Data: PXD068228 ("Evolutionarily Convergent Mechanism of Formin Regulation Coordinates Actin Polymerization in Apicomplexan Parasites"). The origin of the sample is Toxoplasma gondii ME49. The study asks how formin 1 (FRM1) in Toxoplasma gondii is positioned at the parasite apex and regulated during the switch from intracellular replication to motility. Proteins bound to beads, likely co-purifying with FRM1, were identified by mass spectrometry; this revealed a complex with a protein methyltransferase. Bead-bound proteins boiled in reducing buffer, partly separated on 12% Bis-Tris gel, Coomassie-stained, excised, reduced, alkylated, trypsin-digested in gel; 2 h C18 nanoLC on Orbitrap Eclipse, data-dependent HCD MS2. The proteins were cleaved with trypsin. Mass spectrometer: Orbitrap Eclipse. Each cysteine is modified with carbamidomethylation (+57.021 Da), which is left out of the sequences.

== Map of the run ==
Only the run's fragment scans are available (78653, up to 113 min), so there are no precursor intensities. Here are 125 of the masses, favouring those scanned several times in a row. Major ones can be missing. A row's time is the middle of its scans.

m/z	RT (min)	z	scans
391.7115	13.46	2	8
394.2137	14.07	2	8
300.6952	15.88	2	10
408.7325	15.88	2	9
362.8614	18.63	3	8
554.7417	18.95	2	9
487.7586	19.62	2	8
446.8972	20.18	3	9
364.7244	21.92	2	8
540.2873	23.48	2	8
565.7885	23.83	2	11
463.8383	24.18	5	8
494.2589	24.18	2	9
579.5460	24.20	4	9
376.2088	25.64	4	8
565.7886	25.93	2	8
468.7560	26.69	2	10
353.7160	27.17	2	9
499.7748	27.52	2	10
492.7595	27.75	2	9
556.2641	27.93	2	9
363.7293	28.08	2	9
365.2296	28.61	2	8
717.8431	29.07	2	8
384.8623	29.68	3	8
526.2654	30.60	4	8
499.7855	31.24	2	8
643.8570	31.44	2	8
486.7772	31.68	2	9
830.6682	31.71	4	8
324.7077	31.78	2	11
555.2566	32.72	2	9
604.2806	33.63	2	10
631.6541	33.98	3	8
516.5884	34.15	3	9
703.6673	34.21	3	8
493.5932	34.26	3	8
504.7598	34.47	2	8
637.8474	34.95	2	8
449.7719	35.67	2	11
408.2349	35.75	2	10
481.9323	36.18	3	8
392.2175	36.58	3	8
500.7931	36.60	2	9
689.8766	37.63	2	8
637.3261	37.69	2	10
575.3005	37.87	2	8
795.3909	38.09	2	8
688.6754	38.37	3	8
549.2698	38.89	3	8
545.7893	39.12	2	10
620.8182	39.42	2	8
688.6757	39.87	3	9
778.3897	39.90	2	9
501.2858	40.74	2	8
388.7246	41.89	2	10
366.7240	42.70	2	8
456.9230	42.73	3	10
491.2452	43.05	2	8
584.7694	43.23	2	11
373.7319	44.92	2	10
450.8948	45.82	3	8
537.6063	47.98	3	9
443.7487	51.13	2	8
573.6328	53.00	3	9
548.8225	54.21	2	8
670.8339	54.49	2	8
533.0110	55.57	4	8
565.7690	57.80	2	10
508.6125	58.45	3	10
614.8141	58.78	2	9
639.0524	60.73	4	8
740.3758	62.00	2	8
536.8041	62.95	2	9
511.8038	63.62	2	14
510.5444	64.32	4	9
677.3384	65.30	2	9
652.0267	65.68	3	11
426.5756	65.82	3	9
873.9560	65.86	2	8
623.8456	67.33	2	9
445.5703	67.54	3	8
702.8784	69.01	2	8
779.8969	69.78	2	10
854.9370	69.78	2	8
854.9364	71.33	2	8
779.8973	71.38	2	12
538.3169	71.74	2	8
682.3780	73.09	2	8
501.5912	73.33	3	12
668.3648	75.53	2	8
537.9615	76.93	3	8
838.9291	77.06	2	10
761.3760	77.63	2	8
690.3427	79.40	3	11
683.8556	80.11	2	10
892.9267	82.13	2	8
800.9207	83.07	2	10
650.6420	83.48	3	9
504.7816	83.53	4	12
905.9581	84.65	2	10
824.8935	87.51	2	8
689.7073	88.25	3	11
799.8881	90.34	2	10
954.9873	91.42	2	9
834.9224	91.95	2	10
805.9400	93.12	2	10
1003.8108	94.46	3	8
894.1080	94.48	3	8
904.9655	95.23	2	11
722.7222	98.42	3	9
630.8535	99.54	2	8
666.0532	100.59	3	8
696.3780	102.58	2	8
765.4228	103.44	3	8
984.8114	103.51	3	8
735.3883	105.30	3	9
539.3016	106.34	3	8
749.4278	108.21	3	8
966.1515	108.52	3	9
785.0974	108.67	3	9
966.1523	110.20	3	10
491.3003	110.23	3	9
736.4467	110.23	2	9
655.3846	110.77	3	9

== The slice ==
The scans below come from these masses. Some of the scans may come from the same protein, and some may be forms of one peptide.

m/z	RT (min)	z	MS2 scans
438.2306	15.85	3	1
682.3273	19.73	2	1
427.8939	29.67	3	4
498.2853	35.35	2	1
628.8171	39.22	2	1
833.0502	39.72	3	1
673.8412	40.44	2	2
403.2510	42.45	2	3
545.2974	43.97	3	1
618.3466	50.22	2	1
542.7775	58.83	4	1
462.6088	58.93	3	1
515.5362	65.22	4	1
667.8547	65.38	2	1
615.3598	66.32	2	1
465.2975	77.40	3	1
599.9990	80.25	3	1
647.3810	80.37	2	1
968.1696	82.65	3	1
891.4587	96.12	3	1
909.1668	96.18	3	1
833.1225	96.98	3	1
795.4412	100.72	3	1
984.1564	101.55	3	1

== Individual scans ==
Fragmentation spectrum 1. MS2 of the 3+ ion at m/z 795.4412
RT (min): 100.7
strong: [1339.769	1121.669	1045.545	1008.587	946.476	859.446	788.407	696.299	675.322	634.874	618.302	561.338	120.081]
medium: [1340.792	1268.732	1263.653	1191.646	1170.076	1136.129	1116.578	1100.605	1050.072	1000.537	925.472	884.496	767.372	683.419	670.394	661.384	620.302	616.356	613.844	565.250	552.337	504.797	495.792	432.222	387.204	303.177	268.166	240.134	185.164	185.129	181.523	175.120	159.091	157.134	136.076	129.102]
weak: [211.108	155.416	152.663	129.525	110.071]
Peak assignments: 120.081 immonium F | 157.134 a2 | 159.091 immonium W | 175.120 y1 | 185.129 b2 | 268.166 b3-H2O | 303.177 y3 | 432.222 y4 | 495.792 b10-H2O²⁺ | 504.797 b10²⁺ | 552.337 b11-H2O²⁺ | 561.338 b11²⁺ | 618.302 y5 | 634.874 b12²⁺ | 661.384 b13-H2O²⁺ | 670.394 b13²⁺ | 675.322 y6 | 683.419 b7 | 788.407 y7 | 859.446 y8 | 946.476 y9 | 1000.537 y19²⁺ | 1008.587 b10 | 1045.545 y10 | 1050.072 y20²⁺ | 1100.605 y21²⁺ | 1116.578 y11 | 1121.669 b11 | 1136.129 y22²⁺ | 1263.653 y12 | 1268.732 b12 | 1339.769 b13
First choice: IATVAARPVEIFAVSALGWEGAR (99%)
Protein: AP2 domain transcription factor AP2VIII-2 (AP2VIII2, S8GJZ9)

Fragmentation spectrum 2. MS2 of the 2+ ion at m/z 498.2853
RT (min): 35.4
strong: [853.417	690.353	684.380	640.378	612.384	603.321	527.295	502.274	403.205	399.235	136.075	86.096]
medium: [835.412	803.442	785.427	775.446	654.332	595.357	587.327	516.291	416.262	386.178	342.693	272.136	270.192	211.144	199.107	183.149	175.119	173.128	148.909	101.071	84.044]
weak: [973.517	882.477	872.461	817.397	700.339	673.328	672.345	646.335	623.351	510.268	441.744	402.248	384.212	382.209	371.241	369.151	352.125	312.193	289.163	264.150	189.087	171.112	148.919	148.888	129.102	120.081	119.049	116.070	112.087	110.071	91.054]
Peak assignments: 86.096 immonium L/I | 112.087 immonium R-NH3 | 175.119 y1 | 183.149 a2 | 211.144 b2 | 312.193 b3 | 342.693 y8²⁺ | 384.212 y9-H2O²⁺ | 402.248 y4 | 441.744 y10²⁺ | 516.291 y6 | 587.327 y7 | 684.380 y8 | 785.427 y9 | 803.442 b10-H2O | 882.477 y10
First choice: LPTPAGGGLGR (98%)
Protein: AP2 domain transcription factor AP2VIII-2 (AP2VIII2, S8GJZ9)
Likely interfering peptide: RLEQLYSTVNNR (3+), giving 270.192 b2 | 289.163 y2 | 399.235 b3 | 403.205 y3 | 502.274 y4 | 527.295 b4 | 603.321 y5 | 640.378 b5 | 690.353 y6 | 853.417 y7

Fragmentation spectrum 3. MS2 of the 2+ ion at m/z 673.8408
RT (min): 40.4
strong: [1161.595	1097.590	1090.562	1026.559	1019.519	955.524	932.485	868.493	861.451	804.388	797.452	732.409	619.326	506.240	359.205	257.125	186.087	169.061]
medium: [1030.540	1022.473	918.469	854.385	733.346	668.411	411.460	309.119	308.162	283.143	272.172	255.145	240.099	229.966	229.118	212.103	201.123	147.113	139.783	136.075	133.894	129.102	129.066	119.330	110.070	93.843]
Peak assignments: 169.061 b2-NH3 | 186.087 b2 | 240.099 b3-NH3 | 255.145 y2-NH3 | 257.125 b3 | 272.172 y2 | 359.205 y3 | 506.240 y4 | 619.326 y5 | 668.411 y6-CH4SO | 732.409 y6 | 797.452 y7-CH4SO | 861.451 y7 | 868.493 y8-CH4SO | 932.485 y8 | 955.524 y9-CH4SO | 1019.519 y9 | 1026.559 y10-CH4SO | 1090.562 y10 | 1097.590 y11-CH4SO | 1161.595 y11
First choice: GQAASAELLM(ox)SPR (99%)
Protein: AP2 domain transcription factor AP2VIII-2 (AP2VIII2, S8GJZ9)

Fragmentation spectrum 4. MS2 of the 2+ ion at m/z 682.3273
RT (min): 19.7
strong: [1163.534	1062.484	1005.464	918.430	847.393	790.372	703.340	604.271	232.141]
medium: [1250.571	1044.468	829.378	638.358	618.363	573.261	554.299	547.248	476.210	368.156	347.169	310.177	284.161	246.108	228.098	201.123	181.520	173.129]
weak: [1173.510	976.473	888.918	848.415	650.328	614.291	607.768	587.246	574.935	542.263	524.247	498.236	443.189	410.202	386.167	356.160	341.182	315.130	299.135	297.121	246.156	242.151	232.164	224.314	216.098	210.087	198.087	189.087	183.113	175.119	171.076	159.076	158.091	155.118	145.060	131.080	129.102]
Peak assignments: 131.080 int. TG-CO | 145.060 int. GS | 158.091 y1-NH3 | 159.076 int. TG | 171.076 int. ST-H2O | 173.129 a2 | 175.119 y1 | 183.113 b2-H2O | 189.087 int. ST | 198.087 int. GSA-H2O | 201.123 b2 | 216.098 int. GSA | 228.098 int. STG-H2O | 232.141 y2 | 246.108 int. STG | 284.161 b3-H2O | 341.182 b4-H2O | 347.169 y3 | 476.210 y4 | 547.248 y5 | 573.261 y13-H2O²⁺ | 587.246 y6-NH3 | 604.271 y6 | 703.340 y7 | 790.372 y8 | 829.378 y9-H2O | 847.393 y9 | 918.430 y10 | 1005.464 y11 | 1044.468 y12-H2O | 1062.484 y12 | 1163.534 y13 | 1250.571 y14
First choice: LSTGSAGSVGAEDGR (99%)
Protein: AP2 domain transcription factor AP2VIII-2 (AP2VIII2, S8GJZ9)

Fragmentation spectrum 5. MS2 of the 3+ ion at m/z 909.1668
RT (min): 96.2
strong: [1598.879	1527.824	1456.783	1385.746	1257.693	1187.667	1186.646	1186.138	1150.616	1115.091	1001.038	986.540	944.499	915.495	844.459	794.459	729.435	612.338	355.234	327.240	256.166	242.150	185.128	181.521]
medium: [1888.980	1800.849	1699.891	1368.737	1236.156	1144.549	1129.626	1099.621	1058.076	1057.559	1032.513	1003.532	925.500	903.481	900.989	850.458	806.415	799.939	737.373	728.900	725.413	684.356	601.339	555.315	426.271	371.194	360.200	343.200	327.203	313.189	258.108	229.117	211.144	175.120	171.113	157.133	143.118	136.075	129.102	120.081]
Peak assignments: 143.118 int. AV-CO | 157.133 a2 | 171.113 int. AV | 175.120 y1 | 185.128 b2 | 229.117 int. DL | 242.150 int. LQ | 256.166 b3 | 258.108 int. AAD | 313.189 int. AAVA | 327.240 a4 | 343.200 int. ASLA | 355.234 b4 | 360.200 y3 | 371.194 int. AADL | 426.271 b5 | 601.339 y5 | 612.338 b7 | 725.413 b8 | 728.900 y14²⁺ | 729.435 y6 | 799.939 y16²⁺ | 844.459 y7 | 850.458 y17²⁺ | 900.989 y18²⁺ | 903.481 p-NH3³⁺ | 915.495 y8 | 944.499 y19²⁺ | 986.540 y9 | 1001.038 y20²⁺ | 1099.621 y10 | 1115.091 y22²⁺ | 1150.616 y23²⁺ | 1186.138 y24²⁺ | 1186.646 y11 | 1257.693 y12 | 1368.737 y13-NH3 | 1385.746 y13 | 1456.783 y14 | 1527.824 y15 | 1598.879 y16 | 1699.891 y17
First choice: LAAVAADLISTTAAAQASLAADKLQGQR (99%)
Protein: AP2 domain transcription factor AP2VIII-2 (AP2VIII2, S8GJZ9)

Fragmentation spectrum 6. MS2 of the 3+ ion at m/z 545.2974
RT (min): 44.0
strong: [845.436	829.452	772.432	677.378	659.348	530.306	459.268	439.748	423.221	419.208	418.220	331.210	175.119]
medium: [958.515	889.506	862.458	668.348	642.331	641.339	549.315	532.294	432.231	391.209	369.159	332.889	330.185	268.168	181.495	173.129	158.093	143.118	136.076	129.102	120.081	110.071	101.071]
Peak assignments: 101.071 a1 | 110.071 immonium H | 158.093 a2 | 175.119 y1 | 330.185 b6-H2O²⁺ | 331.210 y3 | 418.220 b4-H2O | 419.208 b4-NH3 | 423.221 b8-NH3²⁺ | 459.268 y4 | 530.306 y5 | 532.294 b5-NH3 | 549.315 b5 | 641.339 y6-H2O | 659.348 y6 | 677.378 b6 | 772.432 y7 | 829.452 y8 | 862.458 b8 | 958.515 b9-NH3
First choice: QGLHLQQGLEAQGVR (99%)
Protein: AP2 domain transcription factor AP2VIII-2 (AP2VIII2, S8GJZ9)

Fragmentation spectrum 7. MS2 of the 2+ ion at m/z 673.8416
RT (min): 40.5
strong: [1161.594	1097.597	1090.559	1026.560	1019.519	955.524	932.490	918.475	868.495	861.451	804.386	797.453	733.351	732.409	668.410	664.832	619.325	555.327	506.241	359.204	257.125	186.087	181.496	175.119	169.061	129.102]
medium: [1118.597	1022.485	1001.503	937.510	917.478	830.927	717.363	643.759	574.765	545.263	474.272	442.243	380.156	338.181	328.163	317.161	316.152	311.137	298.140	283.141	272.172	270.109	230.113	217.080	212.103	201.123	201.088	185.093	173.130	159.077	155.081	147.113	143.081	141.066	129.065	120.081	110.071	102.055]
The same precursor as scan 3 and at about the same time. Recurring here: scan 3's y4, y5, y6, y7, y8, y9, y10 and y11.
Peak assignments: 102.055 immonium E | 141.066 int. AS-H2O | 143.081 int. AA | 159.077 int. AS | 169.061 b2-NH3 | 175.119 y1 | 185.093 int. SP | 186.087 b2 | 201.088 int. AE | 212.103 int. AAS-H2O | 230.113 int. AAS | 257.125 b3 | 272.172 y2 | 311.137 b4-NH3 | 328.163 b4 | 359.204 y3 | 442.243 y4-CH4SO | 506.241 y4 | 555.327 y5-CH4SO | 619.325 y5 | 664.832 p-H2O²⁺ | 668.410 y6-CH4SO | 732.409 y6 | 797.453 y7-CH4SO | 861.451 y7 | 868.495 y8-CH4SO | 932.490 y8 | 955.524 y9-CH4SO | 1001.503 y9-H2O | 1019.519 y9 | 1026.560 y10-CH4SO | 1090.559 y10 | 1097.597 y11-CH4SO | 1161.594 y11
First choice: GQAASAELLM(ox)SPR (99%)
Protein: AP2 domain transcription factor AP2VIII-2 (AP2VIII2, S8GJZ9)

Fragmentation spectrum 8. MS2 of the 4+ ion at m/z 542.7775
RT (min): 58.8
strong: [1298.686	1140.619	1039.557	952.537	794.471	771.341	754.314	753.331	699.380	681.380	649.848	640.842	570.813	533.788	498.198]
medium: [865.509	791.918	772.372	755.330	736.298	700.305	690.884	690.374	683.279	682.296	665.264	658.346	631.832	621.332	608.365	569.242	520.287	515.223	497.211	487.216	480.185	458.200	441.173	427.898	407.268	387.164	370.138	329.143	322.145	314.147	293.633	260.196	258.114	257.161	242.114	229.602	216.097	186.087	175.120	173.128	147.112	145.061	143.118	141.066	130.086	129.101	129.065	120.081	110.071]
Peak assignments: 110.071 immonium H | 120.081 immonium F | 129.065 int. GA | 129.101 y1-H2O | 130.086 y1-NH3 | 145.061 b2 | 147.112 y1 | 186.087 int. NA | 216.097 b3 | 260.196 y2 | 314.147 int. AGNA | 370.138 b5-NH3 | 387.164 b5 | 407.268 y3 | 441.173 b6-NH3 | 458.200 b6 | 497.211 b7-H2O | 498.198 b7-NH3 | 515.223 b7 | 520.287 y9²⁺ | 569.242 b8-NH3 | 570.813 y10²⁺ | 621.332 y11²⁺ | 640.842 y12-H2O²⁺ | 649.848 y12²⁺ | 681.380 y5 | 682.296 b10-H2O | 683.279 b10-NH3 | 690.374 y13-H2O²⁺ | 699.380 y13²⁺ | 700.305 b10 | 753.331 b11-H2O | 754.314 b11-NH3 | 771.341 b11 | 791.918 y16²⁺ | 794.471 y6 | 865.509 y7 | 952.537 y8 | 1039.557 y9 | 1140.619 y10 | 1298.686 y12
First choice: SGAGNAGAGGAVGTTSSALHHFLK (99%)
Protein: AP2 domain transcription factor AP2VIII-2 (AP2VIII2, S8GJZ9)

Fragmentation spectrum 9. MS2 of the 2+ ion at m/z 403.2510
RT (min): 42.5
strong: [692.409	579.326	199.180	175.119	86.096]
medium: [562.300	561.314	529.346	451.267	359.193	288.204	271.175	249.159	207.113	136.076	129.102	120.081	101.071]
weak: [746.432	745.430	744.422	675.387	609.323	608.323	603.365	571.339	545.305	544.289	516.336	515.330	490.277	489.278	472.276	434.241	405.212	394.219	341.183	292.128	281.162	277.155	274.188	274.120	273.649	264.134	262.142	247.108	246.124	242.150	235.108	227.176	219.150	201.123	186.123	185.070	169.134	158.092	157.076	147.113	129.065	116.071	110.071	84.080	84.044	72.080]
Peak assignments: 86.096 immonium L/I | 101.071 int. GA-CO | 129.065 int. GA | 136.076 immonium Y | 158.092 y1-NH3 | 175.119 y1 | 199.180 a2 | 207.113 int. AY-CO | 227.176 b2 | 235.108 int. AY | 242.150 int. LGA | 249.159 int. YL-CO | 271.175 y2-NH3 | 277.155 int. YL | 288.204 y2 | 292.128 int. GAY | 405.212 int. LGAY | 434.241 y3-NH3 | 451.267 y3 | 562.300 y5-NH3 | 579.326 y5 | 675.387 y6-NH3 | 692.409 y6
First choice: LLGAYLR (95%)
Protein: AP2 domain transcription factor AP2VIII-2 (AP2VIII2, S8GJZ9)

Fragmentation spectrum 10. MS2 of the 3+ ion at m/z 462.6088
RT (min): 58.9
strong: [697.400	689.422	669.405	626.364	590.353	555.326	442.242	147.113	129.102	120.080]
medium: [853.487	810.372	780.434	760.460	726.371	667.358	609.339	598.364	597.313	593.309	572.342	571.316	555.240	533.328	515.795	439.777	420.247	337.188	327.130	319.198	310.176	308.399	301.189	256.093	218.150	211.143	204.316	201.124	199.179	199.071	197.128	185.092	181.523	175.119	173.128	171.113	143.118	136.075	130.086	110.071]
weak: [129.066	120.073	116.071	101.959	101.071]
Peak assignments: 129.102 y1-H2O | 130.086 y1-NH3 | 143.118 int. LG-CO | 147.113 y1 | 171.113 int. LG | 201.124 y2-NH3 | 218.150 y2 | 301.189 y3-H2O | 319.198 y3 | 420.247 y4 | 442.242 b4 | 533.328 y5 | 555.326 b5 | 572.342 y6-H2O | 590.353 y6 | 598.364 a6 | 609.339 b6-NH3 | 626.364 b6 | 669.405 a7 | 689.422 y7 | 697.400 b7 | 760.460 y8 | 853.487 b9
First choice: RLGDLAAVGLTTAK (99%)
Protein: AP2 domain transcription factor AP2VIII-2 (AP2VIII2, S8GJZ9)

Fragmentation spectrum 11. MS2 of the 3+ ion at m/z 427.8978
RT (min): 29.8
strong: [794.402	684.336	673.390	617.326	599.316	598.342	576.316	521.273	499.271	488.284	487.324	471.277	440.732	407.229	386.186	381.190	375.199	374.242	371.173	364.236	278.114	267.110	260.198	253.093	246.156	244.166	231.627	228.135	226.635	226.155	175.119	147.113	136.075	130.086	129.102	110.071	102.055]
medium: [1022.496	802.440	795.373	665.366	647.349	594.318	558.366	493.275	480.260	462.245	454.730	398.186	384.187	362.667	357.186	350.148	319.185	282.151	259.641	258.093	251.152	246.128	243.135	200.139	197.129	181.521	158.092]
Peak assignments: 102.055 immonium E | 110.071 immonium H | 158.092 y1-NH3 | 175.119 y1 | 246.156 y2 | 357.186 y3-H2O | 364.236 b3 | 375.199 y3 | 488.284 y4 | 493.275 b4 | 576.316 b5-H2O | 594.318 b5 | 599.316 y5-H2O | 617.326 y5 | 647.349 b6-H2O | 665.366 b6 | 794.402 b7
First choice: LLHETAELEAR (99%)
Protein: AP2 domain transcription factor AP2VIII-2 (AP2VIII2, S8GJZ9)
Likely interfering peptide: KPCIVYNYPK (3+), giving 147.113 y1 | 226.155 b2 | 244.166 y2 | 386.186 b3 | 407.229 y3 | 499.271 b4 | 521.273 y4 | 598.342 b5 | 684.336 y5

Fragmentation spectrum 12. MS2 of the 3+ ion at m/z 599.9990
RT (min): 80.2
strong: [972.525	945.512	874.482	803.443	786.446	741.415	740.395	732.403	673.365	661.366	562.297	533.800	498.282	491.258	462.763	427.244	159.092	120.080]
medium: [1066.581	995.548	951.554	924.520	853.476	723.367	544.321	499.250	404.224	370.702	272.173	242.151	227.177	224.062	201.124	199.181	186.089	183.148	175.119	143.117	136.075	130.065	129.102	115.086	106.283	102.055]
Peak assignments: 102.055 immonium E | 175.119 y1 | 199.181 int. LL-CO | 227.177 int. LL | 242.151 b2 | 404.224 y4 | 491.258 y5 | 499.250 b4 | 562.297 y6 | 661.366 y7 | 723.367 b6-NH3 | 732.403 y8 | 740.395 b6 | 803.443 y9 | 853.476 b7 | 874.482 y10 | 924.520 b8 | 945.512 y11 | 995.548 b9 | 1066.581 b10
First choice: LQQEQLLAAAAVASSAAR (99%)
Protein: AP2 domain transcription factor AP2VIII-2 (AP2VIII2, S8GJZ9)

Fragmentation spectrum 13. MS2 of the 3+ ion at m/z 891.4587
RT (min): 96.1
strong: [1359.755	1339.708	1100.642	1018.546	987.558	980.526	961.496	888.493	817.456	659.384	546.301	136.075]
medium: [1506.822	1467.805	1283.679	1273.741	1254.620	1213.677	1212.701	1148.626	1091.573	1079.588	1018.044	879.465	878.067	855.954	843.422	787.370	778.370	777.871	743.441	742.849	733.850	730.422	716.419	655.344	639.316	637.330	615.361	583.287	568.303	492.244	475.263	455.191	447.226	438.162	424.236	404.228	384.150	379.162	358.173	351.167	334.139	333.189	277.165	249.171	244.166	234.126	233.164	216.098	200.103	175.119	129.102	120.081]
Peak assignments: 175.119 y1 | 200.103 b2 | 333.189 y3 | 358.173 b4 | 404.228 y4 | 475.263 y5 | 546.301 y6 | 568.303 b6 | 637.330 b7-H2O | 655.344 b7 | 659.384 y7 | 730.422 y8 | 817.456 y9 | 888.493 y10 | 987.558 y11 | 1100.642 y12
First choice: AQGTPLSPSSQQAM(ox)TALVASALAAAASR (99%)
Protein: AP2 domain transcription factor AP2VIII-2 (AP2VIII2, S8GJZ9)

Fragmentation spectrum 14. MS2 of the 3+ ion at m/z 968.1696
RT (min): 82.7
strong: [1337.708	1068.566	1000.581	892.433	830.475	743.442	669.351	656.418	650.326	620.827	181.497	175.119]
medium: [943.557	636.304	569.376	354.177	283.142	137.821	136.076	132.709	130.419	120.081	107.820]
Peak assignments: 175.119 y1 | 283.142 b4 | 354.177 b5 | 569.376 y5 | 636.304 b9 | 743.442 y7 | 830.475 y8 | 892.433 b12 | 943.557 y9 | 1000.581 y10
First choice: GGAPAGGPAAQGPPAGLSGASSSVGLSSSPLLAR (90%)
Protein: AP2 domain transcription factor AP2VIII-2 (AP2VIII2, S8GJZ9)

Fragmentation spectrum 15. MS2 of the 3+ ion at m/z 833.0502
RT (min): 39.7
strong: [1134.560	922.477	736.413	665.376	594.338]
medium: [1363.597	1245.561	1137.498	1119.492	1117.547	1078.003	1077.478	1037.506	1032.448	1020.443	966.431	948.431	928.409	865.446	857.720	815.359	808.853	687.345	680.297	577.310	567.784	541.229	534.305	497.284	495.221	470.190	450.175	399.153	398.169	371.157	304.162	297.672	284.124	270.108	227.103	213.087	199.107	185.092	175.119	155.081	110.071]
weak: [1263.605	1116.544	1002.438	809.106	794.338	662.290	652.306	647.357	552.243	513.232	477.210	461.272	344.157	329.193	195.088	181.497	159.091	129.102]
Peak assignments: 155.081 int. GP | 175.119 y1 | 185.092 int. PD-CO | 199.107 int. PE-CO | 213.087 int. PD | 227.103 int. PE | 270.108 b3-NH3 | 284.124 int. GPE | 297.672 y6²⁺ | 329.193 y3 | 344.157 b4 | 398.169 int. PGGAD | 399.153 int. EPDG | 470.190 int. PDGEA | 495.221 int. PPGGAD | 497.284 y5 | 541.229 int. PDGEAA | 567.784 y12²⁺ | 577.310 y6-NH3 | 594.338 y6 | 652.306 b8 | 665.376 y7 | 736.413 y8 | 865.446 y9 | 922.477 y10 | 948.431 b12-H2O | 966.431 b12 | 1037.506 y11 | 1116.544 y12-H2O | 1117.547 y12-H2O+i | 1119.492 b15-H2O | 1134.560 y12 | 1137.498 b15 | 1263.605 y13 | 1363.597 b17
First choice: ASQGPPGGADGAGGGPEPDGEAAPPAGPR (99%)
Protein: AP2 domain transcription factor AP2VIII-2 (AP2VIII2, S8GJZ9)

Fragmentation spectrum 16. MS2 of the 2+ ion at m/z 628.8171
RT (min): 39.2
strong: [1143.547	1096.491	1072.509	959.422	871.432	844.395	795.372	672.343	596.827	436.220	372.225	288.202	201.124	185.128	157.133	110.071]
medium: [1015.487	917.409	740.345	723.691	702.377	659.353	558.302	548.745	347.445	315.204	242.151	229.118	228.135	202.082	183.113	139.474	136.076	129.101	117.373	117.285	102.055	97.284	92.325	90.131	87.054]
Peak assignments: 129.101 y1-H2O | 157.133 a2 | 185.128 b2 | 201.124 y2-NH3 | 202.082 int. GGS | 242.151 b3 | 315.204 y3 | 372.225 y4 | 436.220 y8²⁺ | 558.302 y5 | 659.353 y6 | 871.432 y8 | 1015.487 y10 | 1072.509 y11 | 1143.547 y12
First choice: LAGGSPDTWGPAK (99%)
Protein: AP2 domain transcription factor AP2VIII-2 (AP2VIII2, S8GJZ9)

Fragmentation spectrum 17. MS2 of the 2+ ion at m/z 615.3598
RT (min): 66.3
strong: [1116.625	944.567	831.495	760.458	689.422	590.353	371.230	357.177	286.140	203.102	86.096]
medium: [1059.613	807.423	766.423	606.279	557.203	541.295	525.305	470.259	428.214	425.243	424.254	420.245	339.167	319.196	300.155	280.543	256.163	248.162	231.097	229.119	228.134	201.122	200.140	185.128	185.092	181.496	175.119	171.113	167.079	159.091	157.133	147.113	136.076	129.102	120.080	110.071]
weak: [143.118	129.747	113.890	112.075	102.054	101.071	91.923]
Against scan 10, the neutral mass is about 156.10 Da lighter. Recurring here: that scan's y1, y3, y4, y6, y7 and y8. Moved by the same mass: scan 10's b4 to 286.140 (b3 here), b6 to 470.259 (b5 here), b7 to 541.295 (b6 here).
Peak assignments: 86.096 immonium L/I | 129.102 y1-H2O | 143.118 a2 | 147.113 y1 | 157.133 int. LA-CO | 171.113 b2 | 185.092 int. TT-H2O | 185.128 int. LA | 200.140 y2-H2O | 201.122 y2-NH3 | 203.102 int. TT | 228.134 int. AVG | 229.119 int. DL | 256.163 int. LAA | 286.140 b3 | 300.155 int. DLA | 319.196 y3 | 357.177 int. GDLA | 371.230 int. VGLT | 420.245 y4 | 470.259 b5 | 541.295 b6 | 590.353 y6 | 689.422 y7 | 760.458 y8 | 831.495 y9 | 944.567 y10 | 1059.613 y11 | 1116.625 y12
First choice: LGDLAAVGLTTAK (99%)
Protein: AP2 domain transcription factor AP2VIII-2 (AP2VIII2, S8GJZ9)

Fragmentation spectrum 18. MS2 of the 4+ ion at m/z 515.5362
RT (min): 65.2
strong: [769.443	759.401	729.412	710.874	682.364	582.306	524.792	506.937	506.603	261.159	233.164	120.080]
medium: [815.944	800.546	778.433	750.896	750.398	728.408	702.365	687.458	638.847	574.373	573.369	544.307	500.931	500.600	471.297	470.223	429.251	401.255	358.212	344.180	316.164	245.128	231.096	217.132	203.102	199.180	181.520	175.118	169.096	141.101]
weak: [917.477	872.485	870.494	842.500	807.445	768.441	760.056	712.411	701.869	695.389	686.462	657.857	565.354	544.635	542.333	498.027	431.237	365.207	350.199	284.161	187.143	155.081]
Peak assignments: 120.080 immonium F | 141.101 a2 | 155.081 int. PG | 169.096 b2 | 175.118 y1 | 217.132 int. PF-CO | 233.164 int. FL-CO | 245.128 int. PF | 261.159 int. FL | 316.164 b3 | 350.199 y8³⁺ | 358.212 int. PFL | 401.255 a4 | 429.251 b4 | 431.237 y3 | 470.223 int. PGSLD | 471.297 int. PFLL | 506.603 y13³⁺ | 506.937 y13³⁺+i | 524.792 y8²⁺ | 542.333 b5 | 582.306 y9²⁺ | 638.847 y10²⁺ | 682.364 y11²⁺ | 701.869 y12-H2O²⁺ | 702.365 y12-NH3²⁺ | 710.874 y12²⁺ | 750.398 y13-H2O²⁺ | 750.896 y13-H2O²⁺+i | 759.401 y13²⁺ | 778.433 y6 | 815.944 y14²⁺ | 872.485 y15²⁺
First choice: APFLLPGSLDNRPHLQQR (99%)
Protein: AP2 domain transcription factor AP2VIII-2 (AP2VIII2, S8GJZ9)

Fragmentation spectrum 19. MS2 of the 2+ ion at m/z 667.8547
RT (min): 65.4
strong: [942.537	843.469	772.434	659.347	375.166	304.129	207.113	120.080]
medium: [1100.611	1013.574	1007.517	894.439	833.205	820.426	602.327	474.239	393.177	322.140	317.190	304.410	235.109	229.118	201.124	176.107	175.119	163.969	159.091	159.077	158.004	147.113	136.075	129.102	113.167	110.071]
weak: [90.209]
Peak assignments: 120.080 immonium F | 159.077 int. SA | 175.119 y1 | 201.124 int. VE-CO | 207.113 a2 | 229.118 int. VE | 235.109 b2 | 304.129 b3-H2O | 317.190 y3 | 322.140 b3 | 375.166 b4-H2O | 393.177 b4 | 474.239 b5-H2O | 602.327 y6 | 659.347 y7 | 772.434 y8 | 843.469 y9 | 942.537 y10 | 1013.574 y11 | 1100.611 y12
First choice: SFSAVALGGVEAAR (99%)
Protein: AP2 domain transcription factor AP2VIII-2 (AP2VIII2, S8GJZ9)

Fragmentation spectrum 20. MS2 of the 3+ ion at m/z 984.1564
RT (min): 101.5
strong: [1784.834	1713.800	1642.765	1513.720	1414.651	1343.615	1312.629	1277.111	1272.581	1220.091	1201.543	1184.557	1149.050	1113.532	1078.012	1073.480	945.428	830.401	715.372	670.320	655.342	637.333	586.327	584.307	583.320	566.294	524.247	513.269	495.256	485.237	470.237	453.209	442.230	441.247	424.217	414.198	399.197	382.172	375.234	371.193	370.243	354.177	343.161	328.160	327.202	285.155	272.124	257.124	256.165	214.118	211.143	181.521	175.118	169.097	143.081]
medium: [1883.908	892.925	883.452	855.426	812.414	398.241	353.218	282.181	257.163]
Peak assignments: 143.081 b2 | 214.118 int. AAA | 256.165 b3 | 257.124 int. AAN | 272.124 int. AAE | 285.155 y5-NH3²⁺ | 327.202 b4 | 328.160 int. AANA | 343.161 int. AAAE | 370.243 a5 | 371.193 int. AEAV | 398.241 b5 | 495.256 b6-NH3 | 566.294 b7-NH3 | 583.320 b7 | 586.327 y5 | 637.333 b8-NH3 | 715.372 y6 | 830.401 y7 | 892.925 y18²⁺ | 945.428 y8 | 1073.480 y10 | 1078.012 y22²⁺ | 1113.532 y23²⁺ | 1149.050 y24²⁺ | 1201.543 y11 | 1220.091 y26²⁺ | 1272.581 y12 | 1277.111 y27²⁺ | 1312.629 y28²⁺ | 1343.615 y13 | 1414.651 y14 | 1513.720 y15 | 1642.765 y16 | 1713.800 y17 | 1784.834 y18 | 1883.908 y19
First choice: AALAANAAAAAEAVAAEVAAAQGADDEGPERK (99%)
Protein: AP2 domain transcription factor AP2VIII-2 (AP2VIII2, S8GJZ9)

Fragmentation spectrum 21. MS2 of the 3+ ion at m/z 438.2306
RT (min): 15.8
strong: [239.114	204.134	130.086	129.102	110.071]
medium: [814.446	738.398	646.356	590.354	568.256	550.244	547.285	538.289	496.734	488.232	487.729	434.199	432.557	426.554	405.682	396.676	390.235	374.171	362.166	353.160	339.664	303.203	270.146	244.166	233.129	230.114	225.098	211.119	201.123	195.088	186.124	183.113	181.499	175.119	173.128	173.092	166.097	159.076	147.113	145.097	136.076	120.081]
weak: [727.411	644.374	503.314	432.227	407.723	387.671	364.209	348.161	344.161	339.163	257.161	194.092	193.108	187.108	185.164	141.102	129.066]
Peak assignments: 110.071 immonium H | 129.102 y1-H2O | 130.086 y1-NH3 | 136.076 immonium Y | 147.113 y1 | 173.128 int. SL-CO | 183.113 int. SL-H2O | 186.124 y2-H2O | 187.108 y2-NH3 | 201.123 int. SL | 204.134 y2 | 211.119 a2 | 225.098 int. SH | 239.114 b2 | 303.203 y3 | 353.160 b6-H2O²⁺ | 362.166 b6²⁺ | 364.209 y7²⁺ | 390.235 y4 | 396.676 b7-H2O²⁺ | 405.682 b7²⁺ | 407.723 y8²⁺ | 432.227 p-H2O³⁺ | 496.734 b9-H2O²⁺ | 503.314 y5 | 568.256 b5-H2O | 590.354 y6 | 727.411 y7 | 814.446 y8
First choice: HTPYSHSLSVGK (90%)
Protein: AP2 domain transcription factor AP2VIII-2 (AP2VIII2, S8GJZ9)

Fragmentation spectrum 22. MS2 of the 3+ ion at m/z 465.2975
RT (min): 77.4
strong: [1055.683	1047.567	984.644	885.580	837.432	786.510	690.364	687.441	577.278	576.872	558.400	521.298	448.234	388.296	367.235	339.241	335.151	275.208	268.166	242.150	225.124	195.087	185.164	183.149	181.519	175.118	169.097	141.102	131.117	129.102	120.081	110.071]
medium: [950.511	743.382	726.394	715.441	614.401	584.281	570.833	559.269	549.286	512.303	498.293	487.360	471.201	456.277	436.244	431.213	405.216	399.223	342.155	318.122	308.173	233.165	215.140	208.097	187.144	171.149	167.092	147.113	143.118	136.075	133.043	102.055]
Peak assignments: 102.055 immonium E | 129.102 y1-H2O | 147.113 y1 | 225.124 b2-NH3 | 242.150 b2 | 268.166 int. PAV | 275.208 y2 | 367.235 int. PAVV | 388.296 y3 | 399.223 int. VVEA | 487.360 y4 | 558.400 y5 | 576.872 y11²⁺ | 687.441 y6 | 786.510 y7 | 885.580 y8 | 984.644 y9 | 1055.683 y10
First choice: LQPAVVVEAVLKK (99%)
Protein: AP2 domain transcription factor AP2VIII-2 (AP2VIII2, S8GJZ9)

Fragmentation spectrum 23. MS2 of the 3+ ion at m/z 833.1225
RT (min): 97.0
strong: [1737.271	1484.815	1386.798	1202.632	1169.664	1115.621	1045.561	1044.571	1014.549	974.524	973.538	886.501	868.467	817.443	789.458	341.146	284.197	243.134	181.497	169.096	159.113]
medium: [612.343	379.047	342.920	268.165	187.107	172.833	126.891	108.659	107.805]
Peak assignments: 169.096 int. PA | 284.197 b3 | 612.343 b7-H2O | 789.458 y7 | 886.501 y8 | 973.538 y9 | 1014.549 b11 | 1044.571 y10 | 1115.621 y11 | 1202.632 y12
First choice: GLLATSSPSLSPALSAASPETLSALR (90%)
Protein: AP2 domain transcription factor AP2VIII-2 (AP2VIII2, S8GJZ9)

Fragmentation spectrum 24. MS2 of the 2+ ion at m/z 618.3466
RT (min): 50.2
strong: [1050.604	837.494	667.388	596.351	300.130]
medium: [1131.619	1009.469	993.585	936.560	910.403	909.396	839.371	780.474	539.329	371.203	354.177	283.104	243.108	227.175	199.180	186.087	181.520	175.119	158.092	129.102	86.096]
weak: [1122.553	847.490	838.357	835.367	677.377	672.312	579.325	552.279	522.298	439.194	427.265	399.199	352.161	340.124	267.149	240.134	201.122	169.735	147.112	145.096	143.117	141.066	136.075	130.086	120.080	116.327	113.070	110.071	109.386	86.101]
Peak assignments: 86.096 immonium L/I | 158.092 a2 | 175.119 y1 | 186.087 b2 | 243.108 b3 | 283.104 b4-NH3 | 300.130 b4 | 371.203 a5 | 399.199 b5 | 439.194 b6-NH3 | 522.298 y5-NH3 | 539.329 y5 | 552.279 b7-NH3 | 579.325 y6-NH3 | 596.351 y6 | 667.388 y7 | 780.474 y8 | 837.494 y9 | 936.560 y10 | 993.585 y11 | 1050.604 y12
First choice: NAGGVGLAGPGPLR (99%)
Protein: AP2 domain transcription factor AP2VIII-2 (AP2VIII2, S8GJZ9)

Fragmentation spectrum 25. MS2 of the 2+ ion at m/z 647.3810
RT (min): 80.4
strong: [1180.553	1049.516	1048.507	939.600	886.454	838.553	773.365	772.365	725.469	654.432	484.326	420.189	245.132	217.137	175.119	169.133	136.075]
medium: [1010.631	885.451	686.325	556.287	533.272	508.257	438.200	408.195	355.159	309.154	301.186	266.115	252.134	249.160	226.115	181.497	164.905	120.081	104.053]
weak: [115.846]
Peak assignments: 175.119 y1 | 266.115 b3-H2O | 355.159 b4 | 438.200 b5-H2O | 484.326 y4 | 654.432 y6 | 725.469 y7 | 838.553 y8 | 939.600 y9 | 1010.631 y10
First choice: EGPATLAGLPLVR (99%)
Protein: AP2 domain transcription factor AP2VIII-2 (AP2VIII2, S8GJZ9)

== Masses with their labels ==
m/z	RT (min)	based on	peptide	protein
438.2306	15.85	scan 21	HTPYSHSLSVGK	AP2VIII2
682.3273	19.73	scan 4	LSTGSAGSVGAEDGR	AP2VIII2
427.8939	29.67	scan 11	LLHETAELEAR	AP2VIII2
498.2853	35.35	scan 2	LPTPAGGGLGR	AP2VIII2
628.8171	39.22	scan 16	LAGGSPDTWGPAK	AP2VIII2
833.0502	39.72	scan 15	ASQGPPGGADGAGGGPEPDGEAAPPAGPR	AP2VIII2
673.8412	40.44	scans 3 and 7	GQAASAELLM(ox)SPR	AP2VIII2
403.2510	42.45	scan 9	LLGAYLR	AP2VIII2
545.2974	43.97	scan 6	QGLHLQQGLEAQGVR	AP2VIII2
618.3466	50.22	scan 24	NAGGVGLAGPGPLR	AP2VIII2
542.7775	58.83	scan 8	SGAGNAGAGGAVGTTSSALHHFLK	AP2VIII2
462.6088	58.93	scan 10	RLGDLAAVGLTTAK	AP2VIII2
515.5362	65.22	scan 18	APFLLPGSLDNRPHLQQR	AP2VIII2
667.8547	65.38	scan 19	SFSAVALGGVEAAR	AP2VIII2
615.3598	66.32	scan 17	LGDLAAVGLTTAK	AP2VIII2
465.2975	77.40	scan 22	LQPAVVVEAVLKK	AP2VIII2
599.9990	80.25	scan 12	LQQEQLLAAAAVASSAAR	AP2VIII2
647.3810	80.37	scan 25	EGPATLAGLPLVR	AP2VIII2
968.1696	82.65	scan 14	GGAPAGGPAAQGPPAGLSGASSSVGLSSSPLLAR	AP2VIII2
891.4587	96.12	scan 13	AQGTPLSPSSQQAM(ox)TALVASALAAAASR	AP2VIII2
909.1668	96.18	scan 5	LAAVAADLISTTAAAQASLAADKLQGQR	AP2VIII2
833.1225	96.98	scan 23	GLLATSSPSLSPALSAASPETLSALR	AP2VIII2
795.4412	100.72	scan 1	IATVAARPVEIFAVSALGWEGAR	AP2VIII2
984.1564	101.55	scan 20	AALAANAAAAAEAVAAEVAAAQGADDEGPERK	AP2VIII2

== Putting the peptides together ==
- Scans 1, 2, 3, 4, 5, 6, 7, 8, 9, 10, 11, 12, 13, 14, 15, 16, 17, 18, 19, 20, 21, 22, 23, 24 and 25: 24 peptides of AP2 domain transcription factor AP2VIII-2 (AP2VIII2, S8GJZ9). These scans cover residues 960-971, 973-996, 1002-1014, 1157-1170, 1211-1223, 1279-1301, 1337-1343, 1456-1487, 1492-1505, 1564-1576, 1739-1749, 1818-1832, 1879-1906, 2083-2095, 2159-2220, 2260-2270, 2286-2311, 2325-2368 and 2398-2447 of its 2503 residues.